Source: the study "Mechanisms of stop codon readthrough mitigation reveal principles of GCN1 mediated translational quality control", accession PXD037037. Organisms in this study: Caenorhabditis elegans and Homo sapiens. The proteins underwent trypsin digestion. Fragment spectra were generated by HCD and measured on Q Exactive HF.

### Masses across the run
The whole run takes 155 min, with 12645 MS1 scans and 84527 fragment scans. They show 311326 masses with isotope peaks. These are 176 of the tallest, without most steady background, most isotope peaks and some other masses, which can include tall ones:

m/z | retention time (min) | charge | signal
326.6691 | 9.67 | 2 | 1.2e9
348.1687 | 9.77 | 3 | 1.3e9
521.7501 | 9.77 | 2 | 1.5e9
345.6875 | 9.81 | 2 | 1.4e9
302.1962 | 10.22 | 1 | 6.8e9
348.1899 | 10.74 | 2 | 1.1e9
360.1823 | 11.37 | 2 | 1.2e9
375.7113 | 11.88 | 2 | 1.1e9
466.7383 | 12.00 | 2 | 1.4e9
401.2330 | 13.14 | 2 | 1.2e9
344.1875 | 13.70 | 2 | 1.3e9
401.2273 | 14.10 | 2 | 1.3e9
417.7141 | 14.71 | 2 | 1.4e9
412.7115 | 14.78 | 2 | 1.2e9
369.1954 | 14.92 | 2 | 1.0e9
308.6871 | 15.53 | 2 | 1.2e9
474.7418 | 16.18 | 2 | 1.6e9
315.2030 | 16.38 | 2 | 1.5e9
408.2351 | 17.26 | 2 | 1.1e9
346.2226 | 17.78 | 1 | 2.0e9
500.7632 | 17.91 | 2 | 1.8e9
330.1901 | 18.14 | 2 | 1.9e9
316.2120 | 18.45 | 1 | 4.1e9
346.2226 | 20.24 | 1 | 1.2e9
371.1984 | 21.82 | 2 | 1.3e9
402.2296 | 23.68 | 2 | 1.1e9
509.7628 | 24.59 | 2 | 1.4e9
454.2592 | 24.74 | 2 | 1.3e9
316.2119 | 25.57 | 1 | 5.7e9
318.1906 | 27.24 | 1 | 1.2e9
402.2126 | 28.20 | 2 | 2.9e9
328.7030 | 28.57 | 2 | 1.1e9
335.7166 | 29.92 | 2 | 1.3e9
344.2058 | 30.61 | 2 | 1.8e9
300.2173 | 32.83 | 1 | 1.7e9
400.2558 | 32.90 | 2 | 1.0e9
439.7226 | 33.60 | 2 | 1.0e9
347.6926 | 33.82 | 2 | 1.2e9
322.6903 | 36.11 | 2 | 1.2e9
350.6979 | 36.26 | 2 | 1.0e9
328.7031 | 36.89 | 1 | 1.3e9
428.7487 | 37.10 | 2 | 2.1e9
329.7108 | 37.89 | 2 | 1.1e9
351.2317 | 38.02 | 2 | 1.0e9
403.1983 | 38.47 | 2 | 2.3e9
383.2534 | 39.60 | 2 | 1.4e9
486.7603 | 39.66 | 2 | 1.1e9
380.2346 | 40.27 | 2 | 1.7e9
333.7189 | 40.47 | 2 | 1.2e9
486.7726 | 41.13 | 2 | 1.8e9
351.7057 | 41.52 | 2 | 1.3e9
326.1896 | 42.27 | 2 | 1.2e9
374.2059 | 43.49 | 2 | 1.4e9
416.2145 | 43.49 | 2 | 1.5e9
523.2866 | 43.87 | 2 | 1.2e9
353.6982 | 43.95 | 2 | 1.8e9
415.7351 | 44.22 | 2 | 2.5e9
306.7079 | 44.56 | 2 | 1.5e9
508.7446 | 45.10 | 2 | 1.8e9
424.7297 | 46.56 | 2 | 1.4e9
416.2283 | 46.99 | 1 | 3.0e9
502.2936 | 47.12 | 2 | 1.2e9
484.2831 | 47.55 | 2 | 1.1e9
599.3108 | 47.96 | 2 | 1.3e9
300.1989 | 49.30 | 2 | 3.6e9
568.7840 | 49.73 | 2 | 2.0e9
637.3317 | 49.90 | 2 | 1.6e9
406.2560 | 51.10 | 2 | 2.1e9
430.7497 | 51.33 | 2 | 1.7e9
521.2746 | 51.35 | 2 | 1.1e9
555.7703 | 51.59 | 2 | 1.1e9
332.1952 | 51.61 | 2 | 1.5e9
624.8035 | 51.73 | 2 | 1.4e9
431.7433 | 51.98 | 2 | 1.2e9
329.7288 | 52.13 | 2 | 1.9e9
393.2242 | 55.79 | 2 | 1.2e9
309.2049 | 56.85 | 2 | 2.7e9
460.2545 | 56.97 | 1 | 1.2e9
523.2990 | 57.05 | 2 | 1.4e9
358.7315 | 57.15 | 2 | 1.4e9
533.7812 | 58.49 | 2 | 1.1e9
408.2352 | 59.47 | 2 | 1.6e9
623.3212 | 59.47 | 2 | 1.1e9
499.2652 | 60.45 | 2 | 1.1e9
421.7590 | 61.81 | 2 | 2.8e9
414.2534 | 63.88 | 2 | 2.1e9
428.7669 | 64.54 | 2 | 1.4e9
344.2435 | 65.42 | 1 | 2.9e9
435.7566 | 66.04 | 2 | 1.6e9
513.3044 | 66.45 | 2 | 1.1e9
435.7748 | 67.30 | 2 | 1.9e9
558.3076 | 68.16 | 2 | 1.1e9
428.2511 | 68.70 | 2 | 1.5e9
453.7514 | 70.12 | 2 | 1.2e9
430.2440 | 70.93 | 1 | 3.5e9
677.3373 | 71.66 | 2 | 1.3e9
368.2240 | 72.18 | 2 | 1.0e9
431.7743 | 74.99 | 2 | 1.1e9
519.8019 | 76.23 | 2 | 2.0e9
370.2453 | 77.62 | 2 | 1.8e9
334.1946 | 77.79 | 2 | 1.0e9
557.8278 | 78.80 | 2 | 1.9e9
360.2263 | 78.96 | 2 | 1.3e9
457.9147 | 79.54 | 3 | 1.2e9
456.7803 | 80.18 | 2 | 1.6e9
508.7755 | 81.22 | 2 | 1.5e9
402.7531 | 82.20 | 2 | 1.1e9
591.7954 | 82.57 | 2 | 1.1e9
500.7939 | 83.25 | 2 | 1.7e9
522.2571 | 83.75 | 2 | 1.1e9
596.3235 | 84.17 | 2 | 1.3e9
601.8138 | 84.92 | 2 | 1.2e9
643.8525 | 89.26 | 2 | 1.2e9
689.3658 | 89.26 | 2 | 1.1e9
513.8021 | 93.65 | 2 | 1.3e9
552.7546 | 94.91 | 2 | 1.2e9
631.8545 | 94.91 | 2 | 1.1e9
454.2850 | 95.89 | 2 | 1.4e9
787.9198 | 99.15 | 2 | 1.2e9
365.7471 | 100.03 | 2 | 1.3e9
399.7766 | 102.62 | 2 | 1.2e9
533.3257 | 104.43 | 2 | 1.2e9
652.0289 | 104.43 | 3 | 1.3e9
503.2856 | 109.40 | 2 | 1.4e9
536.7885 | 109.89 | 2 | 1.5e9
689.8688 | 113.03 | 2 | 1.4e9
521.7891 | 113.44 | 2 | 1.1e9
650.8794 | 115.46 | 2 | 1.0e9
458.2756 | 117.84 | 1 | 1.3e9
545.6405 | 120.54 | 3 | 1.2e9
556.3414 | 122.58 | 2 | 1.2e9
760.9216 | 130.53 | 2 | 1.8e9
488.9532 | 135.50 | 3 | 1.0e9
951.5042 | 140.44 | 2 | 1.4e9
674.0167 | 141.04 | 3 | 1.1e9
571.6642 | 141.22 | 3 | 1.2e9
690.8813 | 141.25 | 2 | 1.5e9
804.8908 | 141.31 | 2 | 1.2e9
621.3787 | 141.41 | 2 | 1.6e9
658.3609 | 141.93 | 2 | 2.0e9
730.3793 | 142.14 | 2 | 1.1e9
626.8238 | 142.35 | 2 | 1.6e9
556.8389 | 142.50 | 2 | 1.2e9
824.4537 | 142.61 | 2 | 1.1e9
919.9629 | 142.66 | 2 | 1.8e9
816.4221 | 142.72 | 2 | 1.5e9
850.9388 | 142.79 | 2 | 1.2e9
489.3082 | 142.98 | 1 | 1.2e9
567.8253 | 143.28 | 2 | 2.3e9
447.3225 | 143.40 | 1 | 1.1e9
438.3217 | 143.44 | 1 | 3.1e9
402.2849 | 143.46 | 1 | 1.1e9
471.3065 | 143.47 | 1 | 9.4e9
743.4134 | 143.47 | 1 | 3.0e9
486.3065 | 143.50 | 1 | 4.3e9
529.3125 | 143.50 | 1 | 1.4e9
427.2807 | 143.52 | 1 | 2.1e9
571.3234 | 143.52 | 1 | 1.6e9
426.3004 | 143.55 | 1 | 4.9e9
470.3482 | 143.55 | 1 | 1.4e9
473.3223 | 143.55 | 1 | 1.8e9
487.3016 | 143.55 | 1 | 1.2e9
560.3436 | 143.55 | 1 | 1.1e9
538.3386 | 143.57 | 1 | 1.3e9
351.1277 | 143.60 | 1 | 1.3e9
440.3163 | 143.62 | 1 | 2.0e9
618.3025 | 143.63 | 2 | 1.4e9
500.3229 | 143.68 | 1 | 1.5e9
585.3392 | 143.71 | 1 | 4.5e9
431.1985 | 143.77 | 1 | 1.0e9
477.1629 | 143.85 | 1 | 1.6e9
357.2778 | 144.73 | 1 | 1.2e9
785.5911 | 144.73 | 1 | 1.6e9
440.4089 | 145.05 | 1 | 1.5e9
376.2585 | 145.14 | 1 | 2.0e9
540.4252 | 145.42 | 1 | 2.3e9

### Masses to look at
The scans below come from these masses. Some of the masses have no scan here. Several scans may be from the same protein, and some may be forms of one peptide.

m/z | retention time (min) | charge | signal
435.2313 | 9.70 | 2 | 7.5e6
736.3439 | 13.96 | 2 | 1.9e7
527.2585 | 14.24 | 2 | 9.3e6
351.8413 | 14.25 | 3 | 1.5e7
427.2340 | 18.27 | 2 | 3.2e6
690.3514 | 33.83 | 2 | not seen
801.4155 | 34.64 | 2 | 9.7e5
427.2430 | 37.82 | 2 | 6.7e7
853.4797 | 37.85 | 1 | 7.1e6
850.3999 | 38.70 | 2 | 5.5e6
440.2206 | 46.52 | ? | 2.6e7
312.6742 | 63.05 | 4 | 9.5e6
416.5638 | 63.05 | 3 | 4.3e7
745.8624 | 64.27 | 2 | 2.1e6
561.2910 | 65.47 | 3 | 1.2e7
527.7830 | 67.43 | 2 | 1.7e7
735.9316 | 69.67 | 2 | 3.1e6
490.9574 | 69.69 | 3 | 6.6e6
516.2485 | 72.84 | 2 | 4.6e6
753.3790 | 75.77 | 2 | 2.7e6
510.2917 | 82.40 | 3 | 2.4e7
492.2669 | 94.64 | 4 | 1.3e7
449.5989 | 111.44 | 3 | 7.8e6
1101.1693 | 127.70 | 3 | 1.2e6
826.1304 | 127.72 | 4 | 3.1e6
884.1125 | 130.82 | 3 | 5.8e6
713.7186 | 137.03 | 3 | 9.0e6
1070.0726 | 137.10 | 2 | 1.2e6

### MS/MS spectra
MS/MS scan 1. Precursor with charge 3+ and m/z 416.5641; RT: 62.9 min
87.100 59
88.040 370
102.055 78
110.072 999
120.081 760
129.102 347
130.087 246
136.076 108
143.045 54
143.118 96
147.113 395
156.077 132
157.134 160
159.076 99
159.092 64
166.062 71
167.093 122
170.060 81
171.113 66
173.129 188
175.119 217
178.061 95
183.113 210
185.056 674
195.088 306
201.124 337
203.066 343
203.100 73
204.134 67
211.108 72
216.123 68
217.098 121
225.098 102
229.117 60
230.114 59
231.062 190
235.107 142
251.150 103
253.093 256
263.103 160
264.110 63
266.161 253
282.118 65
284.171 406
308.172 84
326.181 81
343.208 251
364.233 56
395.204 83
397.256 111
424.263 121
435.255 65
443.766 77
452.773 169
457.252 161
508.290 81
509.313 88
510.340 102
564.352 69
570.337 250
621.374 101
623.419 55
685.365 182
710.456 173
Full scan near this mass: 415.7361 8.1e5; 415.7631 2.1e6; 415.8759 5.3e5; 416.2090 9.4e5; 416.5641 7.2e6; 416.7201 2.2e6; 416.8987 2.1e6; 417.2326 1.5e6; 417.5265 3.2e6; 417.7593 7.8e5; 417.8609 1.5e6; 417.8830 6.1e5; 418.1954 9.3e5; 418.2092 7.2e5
Rank 1: DDLGHSILIHK
Conf.: 99%
From: Transmembrane protein 70 homolog, mitochondrial (CELE_F32D8.5, Q9U3H0)
Interpreted peaks: 88.04 -> a1+; 110.07 -> imm H; 129.10 -> y1-H2O+; 130.09 -> y1-NH3+; 147.11 -> y1+; 203.07 -> a2+; 231.06 -> b2+; 264.11 -> internal GHS-H2O; 266.16 -> y2-H2O+; 282.12 -> internal GHS; 284.17 -> y2+; 308.17 -> internal LGH; 364.23 -> internal LIH; 395.20 -> internal LGHS; 397.26 -> y3+; 424.26 -> y7++; 443.77 -> y8-H2O++; 452.77 -> y8++; 509.31 -> y9++; 510.34 -> y4+; 623.42 -> y5+; 710.46 -> y6+

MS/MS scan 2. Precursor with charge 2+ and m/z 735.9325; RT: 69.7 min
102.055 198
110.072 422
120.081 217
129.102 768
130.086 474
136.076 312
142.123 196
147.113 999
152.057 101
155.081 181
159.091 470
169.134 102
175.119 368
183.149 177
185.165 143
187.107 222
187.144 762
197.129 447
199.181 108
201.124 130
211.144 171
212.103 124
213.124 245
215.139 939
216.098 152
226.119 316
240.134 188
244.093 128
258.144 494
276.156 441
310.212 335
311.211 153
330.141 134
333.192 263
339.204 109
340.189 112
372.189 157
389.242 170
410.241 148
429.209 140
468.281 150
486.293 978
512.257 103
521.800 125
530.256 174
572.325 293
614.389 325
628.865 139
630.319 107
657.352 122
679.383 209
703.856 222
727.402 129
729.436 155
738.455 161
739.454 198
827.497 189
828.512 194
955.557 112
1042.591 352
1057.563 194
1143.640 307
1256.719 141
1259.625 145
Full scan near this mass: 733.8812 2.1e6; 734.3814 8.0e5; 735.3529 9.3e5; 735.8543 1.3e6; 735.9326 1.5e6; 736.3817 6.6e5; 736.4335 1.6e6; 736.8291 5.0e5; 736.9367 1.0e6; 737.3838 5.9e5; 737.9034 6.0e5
Rank 1: LTLTSQNVKPLEK
Conf.: 99%
From: Small ribosomal subunit protein uS10 (rps-20, Q8WQA8)
Interpreted peaks: 102.06 -> imm E; 129.10 -> y1-H2O+; 130.09 -> y1-NH3+; 147.11 -> y1+; 183.15 -> internal PL-CO; 187.14 -> a2+; 197.13 -> b2-H2O+; 211.14 -> internal PL; 215.14 -> b2+; 216.10 -> internal SQ; 258.14 -> y2-H2O+; 276.16 -> y2+; 310.21 -> b3-H2O+; 330.14 -> internal SQN; 340.19 -> internal PLE; 389.24 -> y3+; 429.21 -> internal SQNV; 468.28 -> y4-H2O+; 486.29 -> y4+; 521.80 -> y9++; 572.33 -> y10++; 614.39 -> y5+; 628.87 -> y11++; 679.38 -> y12++; 827.50 -> y7+; 955.56 -> y8+; 1042.59 -> y9+; 1143.64 -> y10+; 1256.72 -> y11+

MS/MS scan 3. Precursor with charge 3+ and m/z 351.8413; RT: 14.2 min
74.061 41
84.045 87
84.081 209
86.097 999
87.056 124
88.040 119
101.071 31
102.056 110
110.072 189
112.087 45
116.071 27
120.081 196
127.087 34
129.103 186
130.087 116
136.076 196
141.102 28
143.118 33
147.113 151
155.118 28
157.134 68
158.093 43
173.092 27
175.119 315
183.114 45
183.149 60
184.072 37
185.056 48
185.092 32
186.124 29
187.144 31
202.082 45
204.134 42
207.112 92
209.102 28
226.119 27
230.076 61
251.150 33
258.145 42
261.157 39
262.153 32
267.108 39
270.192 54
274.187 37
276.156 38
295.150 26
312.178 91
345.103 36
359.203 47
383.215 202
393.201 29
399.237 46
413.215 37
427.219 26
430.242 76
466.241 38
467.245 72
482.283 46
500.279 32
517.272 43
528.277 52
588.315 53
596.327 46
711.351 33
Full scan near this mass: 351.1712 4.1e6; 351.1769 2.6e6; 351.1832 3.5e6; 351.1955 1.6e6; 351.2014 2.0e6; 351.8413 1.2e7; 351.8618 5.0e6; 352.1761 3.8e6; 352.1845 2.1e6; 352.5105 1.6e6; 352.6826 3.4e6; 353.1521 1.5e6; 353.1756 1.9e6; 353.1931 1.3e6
Rank 1: INDDNVAHR
Conf.: 99%
From: Alpha-mannosidase (aman-2, Q2PJ74)
Interpreted peaks: 86.10 -> imm L/I; 87.06 -> imm N; 88.04 -> imm D; 110.07 -> imm H; 112.09 -> imm R-NH3; 158.09 -> y1-NH3+; 175.12 -> y1+; 295.15 -> y2-NH3+; 312.18 -> y2+; 345.10 -> internal NDD; 383.22 -> y3+; 482.28 -> y4+; 596.33 -> y5+; 711.35 -> y6+

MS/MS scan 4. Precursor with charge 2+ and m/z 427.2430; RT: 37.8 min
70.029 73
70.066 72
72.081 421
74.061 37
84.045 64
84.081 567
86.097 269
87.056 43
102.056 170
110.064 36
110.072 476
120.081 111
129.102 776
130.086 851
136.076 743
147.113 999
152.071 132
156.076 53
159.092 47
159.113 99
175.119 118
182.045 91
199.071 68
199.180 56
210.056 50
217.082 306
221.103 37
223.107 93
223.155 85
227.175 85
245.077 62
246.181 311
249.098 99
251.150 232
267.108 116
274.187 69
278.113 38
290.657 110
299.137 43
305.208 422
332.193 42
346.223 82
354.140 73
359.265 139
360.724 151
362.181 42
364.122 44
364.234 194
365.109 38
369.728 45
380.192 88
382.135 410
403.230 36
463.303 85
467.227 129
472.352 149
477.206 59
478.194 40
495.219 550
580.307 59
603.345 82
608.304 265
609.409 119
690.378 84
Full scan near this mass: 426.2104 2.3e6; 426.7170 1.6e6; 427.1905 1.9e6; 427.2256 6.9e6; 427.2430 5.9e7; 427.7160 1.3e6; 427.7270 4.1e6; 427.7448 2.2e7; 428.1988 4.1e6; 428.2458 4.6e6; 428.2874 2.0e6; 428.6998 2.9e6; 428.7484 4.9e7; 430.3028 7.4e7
Rank 1: N[+0.9840]EHLIVK
Conf.: 99%
From: Small ribosomal subunit protein uS10 (rps-20, Q8WQA8)
Interpreted peaks: 72.08 -> imm V; 84.05 -> imm E-H2O; 84.08 -> imm K-NH3; 86.10 -> imm L/I; 102.06 -> imm E; 110.07 -> imm H; 129.10 -> y1-H2O+; 130.09 -> y1-NH3+; 147.11 -> y1+; 199.18 -> internal LI-CO; 217.08 -> a2+; 223.16 -> internal HL-CO; 227.18 -> internal LI; 245.08 -> b2+; 246.18 -> y2+; 249.10 -> internal EH-H2O; 251.15 -> internal HL; 267.11 -> internal EH; 305.21 -> y5++; 354.14 -> a3+; 359.27 -> y3+; 360.72 -> y6-H2O++; 362.18 -> internal EHL-H2O; 364.12 -> b3-H2O+; 364.23 -> internal HLI; 365.11 -> b3-NH3+; 369.73 -> y6++; 380.19 -> internal EHL; 382.14 -> b3+; 463.30 -> internal HLIV; 467.23 -> a4+; 472.35 -> y4+; 477.21 -> b4-H2O+; 478.19 -> b4-NH3+; 495.22 -> b4+; 580.31 -> a5+; 608.30 -> b5+; 609.41 -> y5+

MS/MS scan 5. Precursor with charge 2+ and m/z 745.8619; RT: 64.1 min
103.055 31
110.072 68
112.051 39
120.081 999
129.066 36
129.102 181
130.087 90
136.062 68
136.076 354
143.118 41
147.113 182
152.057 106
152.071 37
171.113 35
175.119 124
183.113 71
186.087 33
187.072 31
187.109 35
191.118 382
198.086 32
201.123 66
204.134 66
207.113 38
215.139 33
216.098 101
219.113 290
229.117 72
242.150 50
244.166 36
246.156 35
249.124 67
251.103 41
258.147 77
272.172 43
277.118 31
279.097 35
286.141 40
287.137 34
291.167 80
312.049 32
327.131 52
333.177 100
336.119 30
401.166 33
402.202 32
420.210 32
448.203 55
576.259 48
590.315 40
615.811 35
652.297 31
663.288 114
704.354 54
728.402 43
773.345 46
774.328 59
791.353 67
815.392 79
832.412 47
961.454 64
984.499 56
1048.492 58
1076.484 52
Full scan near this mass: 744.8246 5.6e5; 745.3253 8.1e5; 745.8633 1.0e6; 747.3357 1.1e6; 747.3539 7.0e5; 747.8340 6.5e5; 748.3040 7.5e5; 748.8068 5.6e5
Rank 1: LDSDNIQNGLESGK picked at isotope +1
Conf.: 99%
From: RNA cytidine acetyltransferase (nath-10, O01757)
Interpreted peaks: 129.10 -> y1-H2O+; 130.09 -> y1-NH3+; 147.11 -> y1+; 187.11 -> y2-NH3+; 201.12 -> a2+; 204.13 -> y2+; 229.12 -> b2+; 291.17 -> y3+; 402.20 -> y4-H2O+; 420.21 -> y4+; 590.32 -> y6+; 704.35 -> y7+; 815.39 -> y8-NH3+; 832.41 -> y8+

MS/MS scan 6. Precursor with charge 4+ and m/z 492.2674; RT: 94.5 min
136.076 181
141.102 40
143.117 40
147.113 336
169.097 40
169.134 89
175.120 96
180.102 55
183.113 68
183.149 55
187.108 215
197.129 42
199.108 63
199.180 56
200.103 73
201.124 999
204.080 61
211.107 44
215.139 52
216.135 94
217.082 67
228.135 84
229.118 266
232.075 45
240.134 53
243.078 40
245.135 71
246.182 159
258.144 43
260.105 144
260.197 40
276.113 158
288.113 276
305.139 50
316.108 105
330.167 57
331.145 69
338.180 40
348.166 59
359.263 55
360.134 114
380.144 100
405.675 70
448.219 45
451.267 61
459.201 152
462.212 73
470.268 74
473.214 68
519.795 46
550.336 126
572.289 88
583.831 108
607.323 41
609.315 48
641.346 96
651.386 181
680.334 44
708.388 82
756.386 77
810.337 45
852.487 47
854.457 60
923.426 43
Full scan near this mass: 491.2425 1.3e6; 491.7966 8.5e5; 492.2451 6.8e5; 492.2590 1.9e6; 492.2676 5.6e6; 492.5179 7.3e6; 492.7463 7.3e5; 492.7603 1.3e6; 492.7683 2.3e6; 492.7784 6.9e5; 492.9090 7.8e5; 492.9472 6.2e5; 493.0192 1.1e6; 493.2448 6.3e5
Relative to scan 4, the neutral mass is about 1112.57 Da heavier. The peaks in common include that scan's y1+, y2+ and y3+.
Rank 1: VC[+57.0215]AQLIDGAK[+58.0055]NEHLIVK
Conf.: 75%
Next best: none of these (25%)
From: Small ribosomal subunit protein uS10 (rps-20, Q8WQA8), if the peptide is right
Interpreted peaks: 147.11 -> y1+; 246.18 -> y2+; 260.11 -> b2+; 331.15 -> b3+; 359.26 -> y3+; 360.13 -> internal C[+57.0215]AQ; 459.20 -> b4+; 519.80 -> y8++; 572.29 -> b5+; 583.83 -> y10++; 607.32 -> b16+++; 641.35 -> y11++; 852.49 -> y7+

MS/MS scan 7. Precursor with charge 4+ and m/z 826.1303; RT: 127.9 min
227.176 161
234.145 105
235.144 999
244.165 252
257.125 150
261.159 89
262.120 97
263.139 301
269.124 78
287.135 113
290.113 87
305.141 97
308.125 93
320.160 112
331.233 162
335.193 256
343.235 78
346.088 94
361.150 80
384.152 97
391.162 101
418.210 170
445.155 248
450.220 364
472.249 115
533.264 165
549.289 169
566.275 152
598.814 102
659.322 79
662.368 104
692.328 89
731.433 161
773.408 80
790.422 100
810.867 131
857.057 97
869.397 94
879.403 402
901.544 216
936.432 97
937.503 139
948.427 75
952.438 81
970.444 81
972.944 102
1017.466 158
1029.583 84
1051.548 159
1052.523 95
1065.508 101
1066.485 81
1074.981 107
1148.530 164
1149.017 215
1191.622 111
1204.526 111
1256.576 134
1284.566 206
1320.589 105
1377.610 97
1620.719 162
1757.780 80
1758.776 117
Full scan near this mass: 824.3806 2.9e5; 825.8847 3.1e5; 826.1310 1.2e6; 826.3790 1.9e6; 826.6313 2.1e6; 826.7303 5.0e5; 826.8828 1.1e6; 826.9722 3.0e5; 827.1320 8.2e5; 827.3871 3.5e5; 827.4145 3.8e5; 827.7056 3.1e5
Rank 1: VYGSAANAGSQFDYIHGMDEHNFQLVDTSK
Conf.: 99%
From: Eukaryotic translation initiation factor 3 subunit D (eif-3.D, P30642)
Interpreted peaks: 234.15 -> y2+; 235.14 -> a2+; 257.13 -> internal AAN; 262.12 -> internal NF; 263.14 -> b2+; 287.14 -> internal GSAA; 290.11 -> internal YGS-H2O; 308.13 -> internal YGS; 320.16 -> b3+; 335.19 -> y3+; 391.16 -> internal QFD; 450.22 -> y4+; 549.29 -> y5+; 659.32 -> y11++; 662.37 -> y6+; 773.41 -> y7-NH3+; 790.42 -> y7+; 810.87 -> y14++; 879.40 -> y15++; 937.50 -> y8+; 1017.47 -> y17++; 1051.55 -> y9+; 1066.49 -> y18-NH3++; 1074.98 -> y18++; 1148.53 -> y19++; 1284.57 -> y22++; 1320.59 -> b24++; 1620.72 -> y14+; 1757.78 -> y15+; 1758.78 -> y15+ isotope

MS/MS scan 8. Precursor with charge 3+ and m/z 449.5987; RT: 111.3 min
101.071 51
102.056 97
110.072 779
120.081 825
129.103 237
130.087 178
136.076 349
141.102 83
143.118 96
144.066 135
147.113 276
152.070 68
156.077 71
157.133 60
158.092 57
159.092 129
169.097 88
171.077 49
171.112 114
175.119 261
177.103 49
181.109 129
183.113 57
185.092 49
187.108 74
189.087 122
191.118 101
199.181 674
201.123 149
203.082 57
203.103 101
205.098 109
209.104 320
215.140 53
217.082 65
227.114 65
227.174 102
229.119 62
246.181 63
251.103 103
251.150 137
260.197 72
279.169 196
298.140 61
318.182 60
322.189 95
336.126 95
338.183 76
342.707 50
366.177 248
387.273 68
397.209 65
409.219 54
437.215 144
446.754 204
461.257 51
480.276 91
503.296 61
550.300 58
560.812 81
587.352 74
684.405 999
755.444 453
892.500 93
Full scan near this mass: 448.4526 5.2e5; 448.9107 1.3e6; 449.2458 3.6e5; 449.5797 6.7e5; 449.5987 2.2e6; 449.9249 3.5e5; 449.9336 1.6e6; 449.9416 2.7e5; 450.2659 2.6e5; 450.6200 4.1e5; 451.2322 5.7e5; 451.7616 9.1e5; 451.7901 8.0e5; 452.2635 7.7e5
Rank 1: LIN[+0.9840]LHAPAEVLR
Conf.: 99%
From: Small ribosomal subunit protein uS10 (rps-20, Q8WQA8)
Interpreted peaks: 102.06 -> imm E; 110.07 -> imm H; 158.09 -> y1-NH3+; 175.12 -> y1+; 199.18 -> a2+; 227.17 -> b2+; 298.14 -> internal PAE; 322.19 -> internal LHA; 342.71 -> y6++; 366.18 -> internal N[+0.9840]LH; 387.27 -> y3+; 397.21 -> internal PAEV; 437.22 -> internal N[+0.9840]LHA; 446.75 -> y8++; 503.30 -> y9++; 560.81 -> y10++; 587.35 -> y5+; 684.41 -> y6+; 755.44 -> y7+; 892.50 -> y8+

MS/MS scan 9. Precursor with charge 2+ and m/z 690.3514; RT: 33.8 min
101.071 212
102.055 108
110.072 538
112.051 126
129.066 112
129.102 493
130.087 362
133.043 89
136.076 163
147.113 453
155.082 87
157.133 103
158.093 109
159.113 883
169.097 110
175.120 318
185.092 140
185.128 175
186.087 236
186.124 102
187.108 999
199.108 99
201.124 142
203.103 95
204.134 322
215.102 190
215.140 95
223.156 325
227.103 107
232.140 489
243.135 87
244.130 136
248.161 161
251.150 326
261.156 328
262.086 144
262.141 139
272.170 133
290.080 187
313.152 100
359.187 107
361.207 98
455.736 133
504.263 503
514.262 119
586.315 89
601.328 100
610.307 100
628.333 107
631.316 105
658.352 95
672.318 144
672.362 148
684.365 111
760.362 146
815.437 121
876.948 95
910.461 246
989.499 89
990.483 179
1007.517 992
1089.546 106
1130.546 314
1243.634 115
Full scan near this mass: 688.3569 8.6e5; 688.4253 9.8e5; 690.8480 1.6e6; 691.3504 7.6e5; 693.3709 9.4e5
Rank 1: SVGQPPEGLHETK picked at isotope +1
Conf.: 90%
From: Uncharacterized protein F44E2.8 (F44E2.8, P34438)
Interpreted peaks: 101.07 -> imm Q; 102.06 -> imm E; 110.07 -> imm H; 129.10 -> y1-H2O+; 130.09 -> y1-NH3+; 147.11 -> y1+; 158.09 -> internal GQ-CO; 159.11 -> a2+; 169.10 -> b2-H2O+; 186.09 -> internal GQ; 187.11 -> b2+; 199.11 -> internal PE-CO; 223.16 -> internal LH-CO; 227.10 -> internal PE; 244.13 -> b3+; 248.16 -> y2+; 251.15 -> internal LH; 455.74 -> y8++; 504.26 -> y9++; 514.26 -> y4+; 631.32 -> internal PPEGLH; 684.37 -> y6+; 910.46 -> y8+; 989.50 -> y9-H2O+; 990.48 -> y9-NH3+; 1007.52 -> y9+

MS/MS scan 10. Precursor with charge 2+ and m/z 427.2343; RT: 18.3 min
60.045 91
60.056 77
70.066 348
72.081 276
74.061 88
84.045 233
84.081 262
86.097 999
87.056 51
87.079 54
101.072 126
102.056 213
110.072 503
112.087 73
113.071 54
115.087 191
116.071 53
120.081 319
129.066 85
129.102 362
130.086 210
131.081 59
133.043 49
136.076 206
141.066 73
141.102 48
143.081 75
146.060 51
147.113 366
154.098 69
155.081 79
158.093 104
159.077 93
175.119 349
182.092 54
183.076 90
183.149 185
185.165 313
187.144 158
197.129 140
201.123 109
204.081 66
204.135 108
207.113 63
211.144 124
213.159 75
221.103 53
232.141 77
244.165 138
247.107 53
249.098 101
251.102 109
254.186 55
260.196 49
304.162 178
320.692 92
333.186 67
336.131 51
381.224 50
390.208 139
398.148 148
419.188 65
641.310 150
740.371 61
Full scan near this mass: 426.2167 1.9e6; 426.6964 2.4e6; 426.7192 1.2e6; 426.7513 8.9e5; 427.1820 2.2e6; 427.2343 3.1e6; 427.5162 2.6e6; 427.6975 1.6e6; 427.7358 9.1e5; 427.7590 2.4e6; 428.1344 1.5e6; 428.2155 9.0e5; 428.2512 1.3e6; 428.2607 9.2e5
Rank 1: IVMEHPK
Conf.: 95%
From: Cytochrome Oxidase Assembly subunits (coa-1, D6RYE0)
Interpreted peaks: 70.07 -> imm P; 72.08 -> imm V; 84.05 -> imm E-H2O; 84.08 -> imm K-NH3; 86.10 -> imm L/I; 102.06 -> imm E; 110.07 -> imm H; 129.10 -> y1-H2O+; 130.09 -> y1-NH3+; 147.11 -> y1+; 185.17 -> a2+; 213.16 -> b2+; 244.17 -> y2+; 381.22 -> y3+; 398.15 -> internal MEH; 641.31 -> y5+; 740.37 -> y6+

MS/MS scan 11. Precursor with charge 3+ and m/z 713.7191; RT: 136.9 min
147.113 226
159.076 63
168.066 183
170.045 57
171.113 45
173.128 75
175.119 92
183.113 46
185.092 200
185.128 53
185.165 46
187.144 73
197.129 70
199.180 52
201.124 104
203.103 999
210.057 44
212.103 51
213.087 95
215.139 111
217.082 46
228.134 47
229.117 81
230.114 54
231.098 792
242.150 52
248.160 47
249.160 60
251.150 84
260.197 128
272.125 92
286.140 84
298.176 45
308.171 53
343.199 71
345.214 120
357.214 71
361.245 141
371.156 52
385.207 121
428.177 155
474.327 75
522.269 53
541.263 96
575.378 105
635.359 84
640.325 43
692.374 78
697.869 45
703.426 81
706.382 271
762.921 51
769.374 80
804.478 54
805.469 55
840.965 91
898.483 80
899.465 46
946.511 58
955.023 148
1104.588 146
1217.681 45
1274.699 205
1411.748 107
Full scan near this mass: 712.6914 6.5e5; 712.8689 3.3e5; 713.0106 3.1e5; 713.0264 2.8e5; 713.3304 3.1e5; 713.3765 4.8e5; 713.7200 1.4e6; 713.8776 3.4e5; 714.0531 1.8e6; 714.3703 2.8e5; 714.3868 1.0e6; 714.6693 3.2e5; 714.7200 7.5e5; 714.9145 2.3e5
Rank 1: TELDGVIHGLGNETQTLTIK
Conf.: 99%
From: Eukaryotic translation initiation factor 3 subunit D (eif-3.D, P30642)
Interpreted peaks: 147.11 -> y1+; 171.11 -> internal GL; 187.14 -> internal TL-CO; 197.13 -> internal TL-H2O; 201.12 -> internal LD-CO; 203.10 -> a2+; 212.10 -> internal TQ-H2O; 213.09 -> b2-H2O+; 215.14 -> internal TL; 228.13 -> internal GLG; 229.12 -> internal LD; 230.11 -> internal TQ; 231.10 -> b2+; 251.15 -> internal IH; 260.20 -> y2+; 272.13 -> internal DGV; 286.14 -> internal LDG; 308.17 -> internal IHG; 343.20 -> internal QTL; 361.25 -> y3+; 385.21 -> internal LDGV; 474.33 -> y4+; 575.38 -> y5+; 697.87 -> y13-NH3++; 703.43 -> y6+; 706.38 -> y13++; 762.92 -> y14++; 804.48 -> y7+; 840.97 -> y16++; 898.48 -> y17++; 946.51 -> y18-NH3++; 955.02 -> y18++; 1104.59 -> y10+; 1217.68 -> y11+; 1274.70 -> y12+; 1411.75 -> y13+

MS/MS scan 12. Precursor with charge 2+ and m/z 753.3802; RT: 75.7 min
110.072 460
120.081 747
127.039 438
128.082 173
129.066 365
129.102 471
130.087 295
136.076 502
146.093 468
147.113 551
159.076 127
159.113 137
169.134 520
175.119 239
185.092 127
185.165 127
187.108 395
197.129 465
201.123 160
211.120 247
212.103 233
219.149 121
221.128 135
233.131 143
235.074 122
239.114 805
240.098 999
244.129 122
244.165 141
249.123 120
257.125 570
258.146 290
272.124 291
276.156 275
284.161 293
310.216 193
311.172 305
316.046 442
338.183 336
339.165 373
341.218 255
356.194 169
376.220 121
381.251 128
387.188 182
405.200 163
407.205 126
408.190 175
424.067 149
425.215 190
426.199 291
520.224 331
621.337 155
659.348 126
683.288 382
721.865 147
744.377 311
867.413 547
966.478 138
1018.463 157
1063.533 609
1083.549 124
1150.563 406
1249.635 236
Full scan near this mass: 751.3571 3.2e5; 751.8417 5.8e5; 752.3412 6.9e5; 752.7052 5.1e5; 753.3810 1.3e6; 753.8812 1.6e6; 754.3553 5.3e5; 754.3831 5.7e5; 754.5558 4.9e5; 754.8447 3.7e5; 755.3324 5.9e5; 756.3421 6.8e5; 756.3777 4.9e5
Rank 1: QQVSPVIAYDEEK
Conf.: 99%
From: Alpha-mannosidase (aman-2, Q2PJ74)
Interpreted peaks: 129.10 -> y1-H2O+; 130.09 -> y1-NH3+; 136.08 -> imm Y; 147.11 -> y1+; 159.11 -> internal VS-CO; 169.13 -> internal PV-CO; 185.09 -> internal SP; 187.11 -> internal VS; 197.13 -> internal PV; 239.11 -> b2-H2O+; 240.10 -> b2-NH3+; 257.13 -> b2+; 258.15 -> y2-H2O+; 276.16 -> y2+; 284.16 -> internal VSP; 310.22 -> internal PVI; 338.18 -> b3-H2O+; 339.17 -> b3-NH3+; 356.19 -> b3+; 381.25 -> internal PVIA; 387.19 -> y3-H2O+; 405.20 -> y3+; 425.22 -> b4-H2O+; 426.20 -> b4-NH3+; 520.22 -> y4+; 621.34 -> b6-H2O+; 683.29 -> y5+; 744.38 -> p-H2O++; 867.41 -> y7+; 966.48 -> y8+; 1063.53 -> y9+; 1083.55 -> b10-H2O+; 1150.56 -> y10+; 1249.64 -> y11+

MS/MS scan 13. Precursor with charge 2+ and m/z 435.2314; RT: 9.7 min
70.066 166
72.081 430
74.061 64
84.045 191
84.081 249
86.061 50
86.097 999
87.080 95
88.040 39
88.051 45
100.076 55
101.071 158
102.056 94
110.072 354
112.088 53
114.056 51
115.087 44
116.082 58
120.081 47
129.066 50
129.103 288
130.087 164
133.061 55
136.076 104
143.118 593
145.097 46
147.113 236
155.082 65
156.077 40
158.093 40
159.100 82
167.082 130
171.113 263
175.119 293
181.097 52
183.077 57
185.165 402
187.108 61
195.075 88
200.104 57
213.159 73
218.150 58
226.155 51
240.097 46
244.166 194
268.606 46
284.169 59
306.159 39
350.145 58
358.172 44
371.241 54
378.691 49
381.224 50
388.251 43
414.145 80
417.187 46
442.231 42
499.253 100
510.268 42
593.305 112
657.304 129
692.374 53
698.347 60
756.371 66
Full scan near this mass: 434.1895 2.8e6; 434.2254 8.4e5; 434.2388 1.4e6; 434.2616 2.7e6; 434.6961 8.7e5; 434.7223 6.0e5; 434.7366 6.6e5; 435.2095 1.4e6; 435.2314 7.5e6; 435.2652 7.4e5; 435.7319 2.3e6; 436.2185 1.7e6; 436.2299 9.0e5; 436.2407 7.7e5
Against scan 10, the neutral mass is about 15.99 Da heavier. The peaks in common include that scan's b2+, y1+, y2+ and y3+. Moved by the same mass: that scan's y5+ to 657.30, y6+ to 756.37.
Rank 1: IVM[+15.9949]EHPK
Conf.: 99%
From: Cytochrome Oxidase Assembly subunits (coa-1, D6RYE0)
Interpreted peaks: 70.07 -> imm P; 72.08 -> imm V; 84.05 -> imm E-H2O; 84.08 -> imm K-NH3; 86.10 -> imm L/I; 102.06 -> imm E; 110.07 -> imm H; 129.10 -> y1-H2O+; 130.09 -> y1-NH3+; 147.11 -> y1+; 185.17 -> a2+; 213.16 -> b2+; 226.16 -> y2-H2O+; 244.17 -> y2+; 378.69 -> y6++; 381.22 -> y3+; 414.15 -> internal M[+15.9949]EH; 510.27 -> y4+; 593.31 -> y5-CH4SO+; 657.30 -> y5+; 692.37 -> y6-CH4SO+; 756.37 -> y6+

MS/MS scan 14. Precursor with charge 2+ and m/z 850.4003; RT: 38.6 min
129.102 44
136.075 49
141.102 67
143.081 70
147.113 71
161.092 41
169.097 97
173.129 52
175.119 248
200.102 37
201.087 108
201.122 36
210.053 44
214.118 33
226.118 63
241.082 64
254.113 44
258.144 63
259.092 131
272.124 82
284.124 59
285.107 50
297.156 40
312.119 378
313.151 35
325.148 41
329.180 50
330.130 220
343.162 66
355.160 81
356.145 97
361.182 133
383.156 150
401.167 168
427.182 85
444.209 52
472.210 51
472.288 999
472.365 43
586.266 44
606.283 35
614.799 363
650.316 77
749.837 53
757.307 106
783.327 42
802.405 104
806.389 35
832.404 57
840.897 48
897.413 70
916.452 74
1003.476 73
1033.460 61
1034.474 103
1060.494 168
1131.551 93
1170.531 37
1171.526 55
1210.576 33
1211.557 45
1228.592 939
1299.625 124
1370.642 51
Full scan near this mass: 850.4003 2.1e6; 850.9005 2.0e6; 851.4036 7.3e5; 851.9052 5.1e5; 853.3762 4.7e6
Rank 1: EEAAAPAGSNGSADPTVR
Conf.: 99%
From: Receptor-mediated endocytosis 1 isoform II (Q7KFZ3)
Interpreted peaks: 141.10 -> internal AP-CO; 143.08 -> internal AA; 169.10 -> internal AP; 173.13 -> internal TV-CO; 175.12 -> y1+; 201.09 -> internal EA; 201.12 -> internal TV; 214.12 -> internal AAA; 226.12 -> internal PAG; 241.08 -> b2-H2O+; 254.11 -> internal EAA-H2O; 259.09 -> b2+; 272.12 -> internal EAA; 284.12 -> internal ADP; 297.16 -> internal APAG; 312.12 -> b3-H2O+; 313.15 -> internal PAGS; 330.13 -> b3+; 343.16 -> internal EAAA; 383.16 -> b4-H2O+; 401.17 -> b4+; 444.21 -> a5+; 472.21 -> b5+; 472.29 -> y4+; 606.28 -> y13-NH3++; 614.80 -> y13++; 650.32 -> y14++; 802.41 -> y8+; 916.45 -> y9+; 1003.48 -> y10+; 1060.49 -> y11+; 1131.55 -> y12+; 1210.58 -> y13-H2O+; 1211.56 -> y13-NH3+; 1228.59 -> y13+; 1299.63 -> y14+

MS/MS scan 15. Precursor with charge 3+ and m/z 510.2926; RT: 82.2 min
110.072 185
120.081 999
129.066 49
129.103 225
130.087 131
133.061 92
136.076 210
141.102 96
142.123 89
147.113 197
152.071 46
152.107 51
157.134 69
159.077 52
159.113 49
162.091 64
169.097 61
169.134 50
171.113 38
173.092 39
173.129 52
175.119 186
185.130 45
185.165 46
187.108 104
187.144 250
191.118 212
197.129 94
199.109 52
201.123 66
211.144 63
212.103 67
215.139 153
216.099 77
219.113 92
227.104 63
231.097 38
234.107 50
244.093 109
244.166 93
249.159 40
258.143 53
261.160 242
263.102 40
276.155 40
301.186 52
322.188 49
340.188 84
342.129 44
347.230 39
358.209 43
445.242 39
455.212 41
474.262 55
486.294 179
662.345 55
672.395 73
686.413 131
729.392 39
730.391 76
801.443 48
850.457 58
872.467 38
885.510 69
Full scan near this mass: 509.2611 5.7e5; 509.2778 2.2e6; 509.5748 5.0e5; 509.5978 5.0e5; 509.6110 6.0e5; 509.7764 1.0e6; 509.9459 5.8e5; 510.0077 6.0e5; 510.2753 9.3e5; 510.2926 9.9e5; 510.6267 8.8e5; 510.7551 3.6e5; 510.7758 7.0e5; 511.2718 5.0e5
Relative to scan 2, the neutral mass is about 58.01 Da heavier. The peaks in common include that scan's b2+, y1+, y2+ and y4+. Shifted by that mass: that scan's y5+ to 672.40, y7+ to 885.51.
Rank 1: LTLTSQNVK[+58.0055]PLEK
Conf.: 75%
Next best: none of these (25%)
From: Small ribosomal subunit protein uS10 (rps-20, Q8WQA8), if the peptide is right
Interpreted peaks: 129.10 -> y1-H2O+; 130.09 -> y1-NH3+; 147.11 -> y1+; 187.14 -> a2+; 197.13 -> b2-H2O+; 215.14 -> b2+; 258.14 -> y2-H2O+; 276.16 -> y2+; 486.29 -> y4+; 672.40 -> y5+; 885.51 -> y7+

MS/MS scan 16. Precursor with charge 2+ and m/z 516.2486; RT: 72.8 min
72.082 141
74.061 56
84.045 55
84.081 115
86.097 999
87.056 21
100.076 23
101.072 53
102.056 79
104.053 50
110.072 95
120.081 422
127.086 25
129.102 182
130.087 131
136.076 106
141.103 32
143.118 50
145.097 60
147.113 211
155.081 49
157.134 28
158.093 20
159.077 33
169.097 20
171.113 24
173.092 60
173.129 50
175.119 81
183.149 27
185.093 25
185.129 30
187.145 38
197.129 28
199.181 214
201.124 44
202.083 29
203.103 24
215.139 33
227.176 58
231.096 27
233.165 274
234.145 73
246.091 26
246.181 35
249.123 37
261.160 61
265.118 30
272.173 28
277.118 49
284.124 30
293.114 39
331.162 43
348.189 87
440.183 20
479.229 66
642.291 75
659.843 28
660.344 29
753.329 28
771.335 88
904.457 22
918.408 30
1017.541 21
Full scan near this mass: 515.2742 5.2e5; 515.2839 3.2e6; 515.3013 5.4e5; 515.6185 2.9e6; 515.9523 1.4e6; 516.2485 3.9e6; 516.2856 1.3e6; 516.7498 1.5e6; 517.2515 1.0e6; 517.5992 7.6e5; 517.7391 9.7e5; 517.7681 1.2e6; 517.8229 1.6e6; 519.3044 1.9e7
Rank 1: LFEYMNSK
Conf.: 99%
From: Alpha-mannosidase (aman-2, Q2PJ74)
Interpreted peaks: 84.05 -> imm E-H2O; 84.08 -> imm K-NH3; 86.10 -> imm L/I; 87.06 -> imm N; 102.06 -> imm E; 104.05 -> imm M; 120.08 -> imm F; 129.10 -> y1-H2O+; 130.09 -> y1-NH3+; 136.08 -> imm Y; 147.11 -> y1+; 202.08 -> internal NS; 233.17 -> a2+; 234.15 -> y2+; 246.09 -> internal MN; 249.12 -> internal FE-CO; 261.16 -> b2+; 265.12 -> internal EY-CO; 277.12 -> internal FE; 293.11 -> internal EY; 331.16 -> y3-NH3+; 348.19 -> y3+; 440.18 -> internal FEY; 479.23 -> y4+; 642.29 -> y5+; 753.33 -> y6-H2O+; 771.34 -> y6+; 918.41 -> y7+

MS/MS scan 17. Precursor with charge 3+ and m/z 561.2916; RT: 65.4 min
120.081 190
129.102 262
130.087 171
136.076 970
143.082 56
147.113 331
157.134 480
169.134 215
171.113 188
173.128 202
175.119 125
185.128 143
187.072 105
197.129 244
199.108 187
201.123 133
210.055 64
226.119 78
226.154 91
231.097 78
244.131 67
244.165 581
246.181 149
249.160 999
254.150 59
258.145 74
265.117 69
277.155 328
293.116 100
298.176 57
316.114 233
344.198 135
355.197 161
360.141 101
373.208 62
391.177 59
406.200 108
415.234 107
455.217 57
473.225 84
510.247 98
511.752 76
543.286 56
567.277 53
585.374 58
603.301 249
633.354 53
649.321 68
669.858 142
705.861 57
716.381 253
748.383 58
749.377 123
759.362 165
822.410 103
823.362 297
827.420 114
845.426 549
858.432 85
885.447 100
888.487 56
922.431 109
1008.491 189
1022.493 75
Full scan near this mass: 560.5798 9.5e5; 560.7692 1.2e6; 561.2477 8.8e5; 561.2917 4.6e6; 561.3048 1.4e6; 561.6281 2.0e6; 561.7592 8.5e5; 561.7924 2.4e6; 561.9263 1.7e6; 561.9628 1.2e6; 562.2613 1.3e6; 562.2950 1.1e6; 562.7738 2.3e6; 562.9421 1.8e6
Rank 1: ALSLFQHHDGVTGTAK
Conf.: 90%
From: Alpha-mannosidase (aman-2, Q2PJ74)
Interpreted peaks: 120.08 -> imm F; 129.10 -> y1-H2O+; 130.09 -> y1-NH3+; 147.11 -> y1+; 157.13 -> a2+; 185.13 -> b2+; 201.12 -> y2-NH3+; 244.17 -> a3+; 254.15 -> b3-H2O+; 258.15 -> internal GVT; 511.75 -> y10++; 567.28 -> y11-NH3++; 603.30 -> b11++; 633.35 -> y7+; 649.32 -> y12++; 705.86 -> y13++; 748.38 -> y8+; 749.38 -> y14++; 885.45 -> y9+; 1022.49 -> y10+

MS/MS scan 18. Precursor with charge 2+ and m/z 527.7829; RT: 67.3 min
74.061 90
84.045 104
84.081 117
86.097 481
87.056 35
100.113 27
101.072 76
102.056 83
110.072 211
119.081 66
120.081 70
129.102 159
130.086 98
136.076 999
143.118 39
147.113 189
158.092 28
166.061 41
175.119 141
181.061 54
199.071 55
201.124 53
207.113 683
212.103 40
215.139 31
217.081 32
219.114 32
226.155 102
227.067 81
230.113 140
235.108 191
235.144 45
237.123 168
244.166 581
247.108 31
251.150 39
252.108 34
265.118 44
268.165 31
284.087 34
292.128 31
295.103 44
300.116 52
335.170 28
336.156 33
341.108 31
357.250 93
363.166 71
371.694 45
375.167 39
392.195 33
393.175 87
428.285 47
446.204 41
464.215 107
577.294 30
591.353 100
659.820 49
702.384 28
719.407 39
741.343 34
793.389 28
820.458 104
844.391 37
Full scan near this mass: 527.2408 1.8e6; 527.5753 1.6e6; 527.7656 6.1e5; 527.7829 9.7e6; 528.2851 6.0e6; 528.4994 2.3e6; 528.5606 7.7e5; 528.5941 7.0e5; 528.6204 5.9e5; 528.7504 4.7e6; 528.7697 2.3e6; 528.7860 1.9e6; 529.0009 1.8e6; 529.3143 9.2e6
Rank 1: AYTQYALPK
Conf.: 99%
From: Small ribosomal subunit protein eS26 (rps-26, O45499)
Interpreted peaks: 74.06 -> imm T; 84.05 -> imm Q-NH3; 84.08 -> imm K-NH3; 86.10 -> imm L/I; 101.07 -> imm Q; 129.10 -> y1-H2O+; 130.09 -> y1-NH3+; 136.08 -> imm Y; 147.11 -> y1+; 207.11 -> a2+; 212.10 -> internal TQ-H2O; 226.16 -> y2-H2O+; 230.11 -> internal TQ; 235.11 -> b2+; 237.12 -> internal YT-CO; 244.17 -> y2+; 247.11 -> internal YT-H2O; 265.12 -> internal YT; 292.13 -> internal QY; 336.16 -> b3+; 357.25 -> y3+; 363.17 -> internal QYA; 375.17 -> internal YTQ-H2O; 393.18 -> internal YTQ; 428.29 -> y4+; 446.20 -> b4-H2O+; 464.22 -> b4+; 591.35 -> y5+; 702.38 -> y6-NH3+; 719.41 -> y6+; 793.39 -> b7-H2O+; 820.46 -> y7+

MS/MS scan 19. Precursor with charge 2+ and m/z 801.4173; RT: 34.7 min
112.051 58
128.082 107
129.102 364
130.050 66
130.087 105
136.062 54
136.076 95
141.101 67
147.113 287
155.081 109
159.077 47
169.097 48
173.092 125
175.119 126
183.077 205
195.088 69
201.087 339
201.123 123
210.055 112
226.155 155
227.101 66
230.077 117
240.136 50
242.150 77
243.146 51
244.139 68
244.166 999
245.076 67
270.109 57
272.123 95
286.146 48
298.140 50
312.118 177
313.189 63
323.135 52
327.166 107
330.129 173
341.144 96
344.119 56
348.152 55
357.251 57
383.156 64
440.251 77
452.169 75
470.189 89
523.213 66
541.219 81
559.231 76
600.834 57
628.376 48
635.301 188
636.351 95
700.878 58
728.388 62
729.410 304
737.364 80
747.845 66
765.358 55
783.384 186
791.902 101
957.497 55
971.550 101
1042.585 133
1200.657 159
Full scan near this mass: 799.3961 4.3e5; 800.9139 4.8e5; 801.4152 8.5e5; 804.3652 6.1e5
Rank 1: EAEASAANKPTSSLPK picked at isotope +1
Conf.: 99%
From: RNA cytidine acetyltransferase (nath-10, O01757)
Interpreted peaks: 129.10 -> y1-H2O+; 130.09 -> y1-NH3+; 147.11 -> y1+; 159.08 -> internal AS; 173.09 -> a2+; 183.08 -> b2-H2O+; 201.09 -> b2+; 201.12 -> internal SL; 226.16 -> y2-H2O+; 243.15 -> internal NK; 244.17 -> y2+; 272.12 -> internal AEA; 312.12 -> b3-H2O+; 330.13 -> b3+; 357.25 -> y3+; 383.16 -> b4-H2O+; 470.19 -> b5-H2O+; 541.22 -> b6-H2O+; 559.23 -> b6+; 600.83 -> y12++; 636.35 -> y13++; 700.88 -> y14++; 729.41 -> y7+; 791.90 -> p-H2O++; 971.55 -> y9+; 1042.59 -> y10+; 1200.66 -> y12+

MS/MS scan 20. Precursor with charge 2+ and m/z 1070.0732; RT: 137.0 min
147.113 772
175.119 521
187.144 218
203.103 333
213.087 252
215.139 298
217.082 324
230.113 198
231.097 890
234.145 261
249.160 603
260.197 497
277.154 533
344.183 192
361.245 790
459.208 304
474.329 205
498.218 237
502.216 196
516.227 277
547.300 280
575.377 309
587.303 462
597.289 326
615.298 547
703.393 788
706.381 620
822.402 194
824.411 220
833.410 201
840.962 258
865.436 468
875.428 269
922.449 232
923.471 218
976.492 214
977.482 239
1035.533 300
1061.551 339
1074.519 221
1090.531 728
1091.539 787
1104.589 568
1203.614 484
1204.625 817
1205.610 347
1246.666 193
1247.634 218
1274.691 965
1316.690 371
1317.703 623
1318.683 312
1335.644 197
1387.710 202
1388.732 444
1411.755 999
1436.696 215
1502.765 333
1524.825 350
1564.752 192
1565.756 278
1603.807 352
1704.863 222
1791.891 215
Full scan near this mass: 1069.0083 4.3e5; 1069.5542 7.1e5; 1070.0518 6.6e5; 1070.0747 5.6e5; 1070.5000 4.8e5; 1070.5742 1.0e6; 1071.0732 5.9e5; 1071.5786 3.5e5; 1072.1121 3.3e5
Same neutral mass as scan 11, at another charge and at about the same time. The peaks in common include scan 11's y3+, y4+, y5+, y10+, y12+, y13+, y13++ and y16++.
Rank 1: TELDGVIHGLGNETQTLTIK
Conf.: 99%
From: Eukaryotic translation initiation factor 3 subunit D (eif-3.D, P30642)
Interpreted peaks: 147.11 -> y1+; 187.14 -> internal TL-CO; 203.10 -> a2+; 213.09 -> b2-H2O+; 215.14 -> internal TL; 230.11 -> internal TQ; 231.10 -> b2+; 260.20 -> y2+; 344.18 -> b3+; 361.25 -> y3+; 459.21 -> b4+; 474.33 -> y4+; 498.22 -> b5-H2O+; 516.23 -> b5+; 575.38 -> y5+; 587.30 -> a6+; 597.29 -> b6-H2O+; 615.30 -> b6+; 706.38 -> y13++; 824.41 -> b16-H2O++; 833.41 -> b16++; 840.96 -> y16++; 865.44 -> b8+; 922.45 -> b9+; 1035.53 -> b10+; 1061.55 -> p-NH3++; 1104.59 -> y10+; 1274.69 -> y12+; 1335.64 -> b13+; 1411.76 -> y13+; 1436.70 -> b14+; 1524.83 -> y14+; 1564.75 -> b15+; 1565.76 -> b15+ isotope

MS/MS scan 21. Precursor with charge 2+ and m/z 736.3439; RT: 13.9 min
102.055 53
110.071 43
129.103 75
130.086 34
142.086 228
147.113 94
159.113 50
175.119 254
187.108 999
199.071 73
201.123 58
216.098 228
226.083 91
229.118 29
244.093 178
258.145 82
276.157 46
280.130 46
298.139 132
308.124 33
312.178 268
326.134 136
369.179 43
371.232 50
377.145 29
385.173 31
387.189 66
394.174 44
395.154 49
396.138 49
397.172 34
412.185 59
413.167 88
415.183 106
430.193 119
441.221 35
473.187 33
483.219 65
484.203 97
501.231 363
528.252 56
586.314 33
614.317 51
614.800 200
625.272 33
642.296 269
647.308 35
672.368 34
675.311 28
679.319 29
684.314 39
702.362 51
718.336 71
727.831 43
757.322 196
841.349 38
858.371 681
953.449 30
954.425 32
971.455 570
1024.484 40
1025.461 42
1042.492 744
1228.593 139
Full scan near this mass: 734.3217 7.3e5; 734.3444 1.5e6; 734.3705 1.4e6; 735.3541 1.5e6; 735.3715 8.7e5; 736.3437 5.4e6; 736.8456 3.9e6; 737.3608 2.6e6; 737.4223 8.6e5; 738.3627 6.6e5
Rank 1: NEK[+58.0055]AITDNSEHR
Conf.: 75%
Next best: none of these (25%)
From: Small ribosomal subunit protein uS10 (rps-20, Q8WQA8), if the peptide is right
Interpreted peaks: 102.06 -> imm E; 110.07 -> imm H; 175.12 -> y1+; 216.10 -> a2+; 226.08 -> b2-H2O+; 244.09 -> b2+; 258.15 -> internal K[+58.0055]A; 312.18 -> y2+; 369.18 -> internal EK[+58.0055]A-H2O; 371.23 -> internal K[+58.0055]AI; 387.19 -> internal EK[+58.0055]A; 412.19 -> b3-H2O+; 413.17 -> b3-NH3+; 430.19 -> b3+; 441.22 -> y3+; 483.22 -> b4-H2O+; 484.20 -> b4-NH3+; 501.23 -> b4+; 528.25 -> y4+; 614.32 -> b5+; 614.80 -> y10++; 625.27 -> y5-NH3+; 642.30 -> y5+; 679.32 -> y11++; 727.83 -> p-NH3++; 757.32 -> y6+; 841.35 -> y7-NH3+; 858.37 -> y7+; 953.45 -> y8-H2O+; 954.43 -> y8-NH3+; 971.46 -> y8+; 1024.48 -> y9-H2O+; 1025.46 -> y9-NH3+; 1042.49 -> y9+; 1228.59 -> y10+

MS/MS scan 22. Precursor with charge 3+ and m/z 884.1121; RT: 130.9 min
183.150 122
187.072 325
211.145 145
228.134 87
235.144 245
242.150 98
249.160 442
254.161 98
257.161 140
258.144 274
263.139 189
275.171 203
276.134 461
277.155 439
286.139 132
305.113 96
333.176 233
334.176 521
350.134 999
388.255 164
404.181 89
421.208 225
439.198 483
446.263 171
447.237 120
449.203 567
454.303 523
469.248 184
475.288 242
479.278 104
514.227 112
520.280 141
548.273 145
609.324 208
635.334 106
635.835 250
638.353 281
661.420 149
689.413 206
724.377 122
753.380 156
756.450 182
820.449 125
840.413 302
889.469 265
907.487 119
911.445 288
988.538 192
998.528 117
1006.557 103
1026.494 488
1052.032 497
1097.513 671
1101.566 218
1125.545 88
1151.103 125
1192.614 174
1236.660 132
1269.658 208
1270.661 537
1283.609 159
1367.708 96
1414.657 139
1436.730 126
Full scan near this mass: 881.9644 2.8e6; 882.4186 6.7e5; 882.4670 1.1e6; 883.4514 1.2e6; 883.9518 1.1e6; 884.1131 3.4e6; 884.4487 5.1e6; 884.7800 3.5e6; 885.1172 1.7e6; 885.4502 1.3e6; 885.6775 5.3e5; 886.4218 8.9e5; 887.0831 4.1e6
Rank 1: NRNEPIC[+57.0215]IQVDSLDAGVEADPPIK
Conf.: 60%
Next best: none of these (40%)
From: Alpha-mannosidase (aman-2, Q2PJ74), if the peptide is right
Interpreted peaks: 454.30 -> y4+; 724.38 -> b6+; 907.49 -> y9-H2O+; 1125.55 -> b9+

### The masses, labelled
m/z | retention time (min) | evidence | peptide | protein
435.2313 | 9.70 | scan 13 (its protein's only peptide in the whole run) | IVM[+15.9949]EHPK | coa-1 (rests on one peptide)
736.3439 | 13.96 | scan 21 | NEK[+58.0055]AITDNSEHR (uncertain) | rps-20, if the peptide is right
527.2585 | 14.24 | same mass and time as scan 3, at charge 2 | INDDNVAHR | aman-2
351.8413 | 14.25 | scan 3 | INDDNVAHR | aman-2
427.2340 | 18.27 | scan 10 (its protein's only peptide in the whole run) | IVMEHPK | coa-1 (rests on one peptide)
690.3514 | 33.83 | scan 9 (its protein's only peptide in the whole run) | SVGQPPEGLHETK picked at isotope +1 | F44E2.8 (rests on one peptide)
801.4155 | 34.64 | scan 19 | EAEASAANKPTSSLPK picked at isotope +1 | nath-10
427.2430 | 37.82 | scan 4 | N[+0.9840]EHLIVK | rps-20
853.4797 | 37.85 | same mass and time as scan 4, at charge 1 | N[+0.9840]EHLIVK | rps-20
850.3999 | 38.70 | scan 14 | EEAAAPAGSNGSADPTVR | Receptor-mediated endocytosis 1 isoform II (Q7KFZ3)
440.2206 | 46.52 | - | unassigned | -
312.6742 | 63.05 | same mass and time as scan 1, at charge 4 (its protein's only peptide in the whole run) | DDLGHSILIHK | Transmembrane protein 70 homolog, mitochondrial (Q9U3H0) (rests on one peptide)
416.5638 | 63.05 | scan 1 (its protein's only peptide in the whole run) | DDLGHSILIHK | Transmembrane protein 70 homolog, mitochondrial (Q9U3H0) (rests on one peptide)
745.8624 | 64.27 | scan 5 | LDSDNIQNGLESGK picked at isotope +1 | nath-10
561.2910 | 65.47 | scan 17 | ALSLFQHHDGVTGTAK | aman-2
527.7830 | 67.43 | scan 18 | AYTQYALPK | rps-26
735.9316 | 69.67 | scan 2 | LTLTSQNVKPLEK | rps-20
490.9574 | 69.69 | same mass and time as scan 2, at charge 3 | LTLTSQNVKPLEK | rps-20
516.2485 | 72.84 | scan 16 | LFEYMNSK | aman-2
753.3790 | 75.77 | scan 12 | QQVSPVIAYDEEK | aman-2
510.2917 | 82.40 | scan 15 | LTLTSQNVK[+58.0055]PLEK (uncertain) | rps-20, if the peptide is right
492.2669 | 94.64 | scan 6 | VC[+57.0215]AQLIDGAK[+58.0055]NEHLIVK (uncertain) | rps-20, if the peptide is right
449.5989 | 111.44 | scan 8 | LIN[+0.9840]LHAPAEVLR | rps-20
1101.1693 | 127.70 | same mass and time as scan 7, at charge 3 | VYGSAANAGSQFDYIHGMDEHNFQLVDTSK | eif-3.D
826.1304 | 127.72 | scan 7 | VYGSAANAGSQFDYIHGMDEHNFQLVDTSK | eif-3.D
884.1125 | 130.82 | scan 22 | NRNEPIC[+57.0215]IQVDSLDAGVEADPPIK (uncertain) | aman-2, if the peptide is right
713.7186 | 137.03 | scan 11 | TELDGVIHGLGNETQTLTIK | eif-3.D
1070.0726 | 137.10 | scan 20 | TELDGVIHGLGNETQTLTIK | eif-3.D

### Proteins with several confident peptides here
- Scans 2, 4 and 8: 3 peptides of Small ribosomal subunit protein uS10 (rps-20, Q8WQA8). These scans cover residues 21-33, 44-50 and 87-98 of its 117 residues. Scans 6, 15 and 21 may belong here too.
- Scans 3, 12, 16 and 17: 4 peptides of Alpha-mannosidase (aman-2, Q2PJ74). These scans cover residues 408-416, 462-469, 570-585 and 681-693 of its 1145 residues. Scan 22 may belong here too.
- Scans 5 and 19: 2 peptides of RNA cytidine acetyltransferase (nath-10, O01757). These scans cover residues 578-591 and 927-942 of its 1043 residues.
- Scans 7, 11 and 20: 2 peptides of Eukaryotic translation initiation factor 3 subunit D (eif-3.D, P30642). These scans cover residues 66-95 and 402-421 of its 570 residues.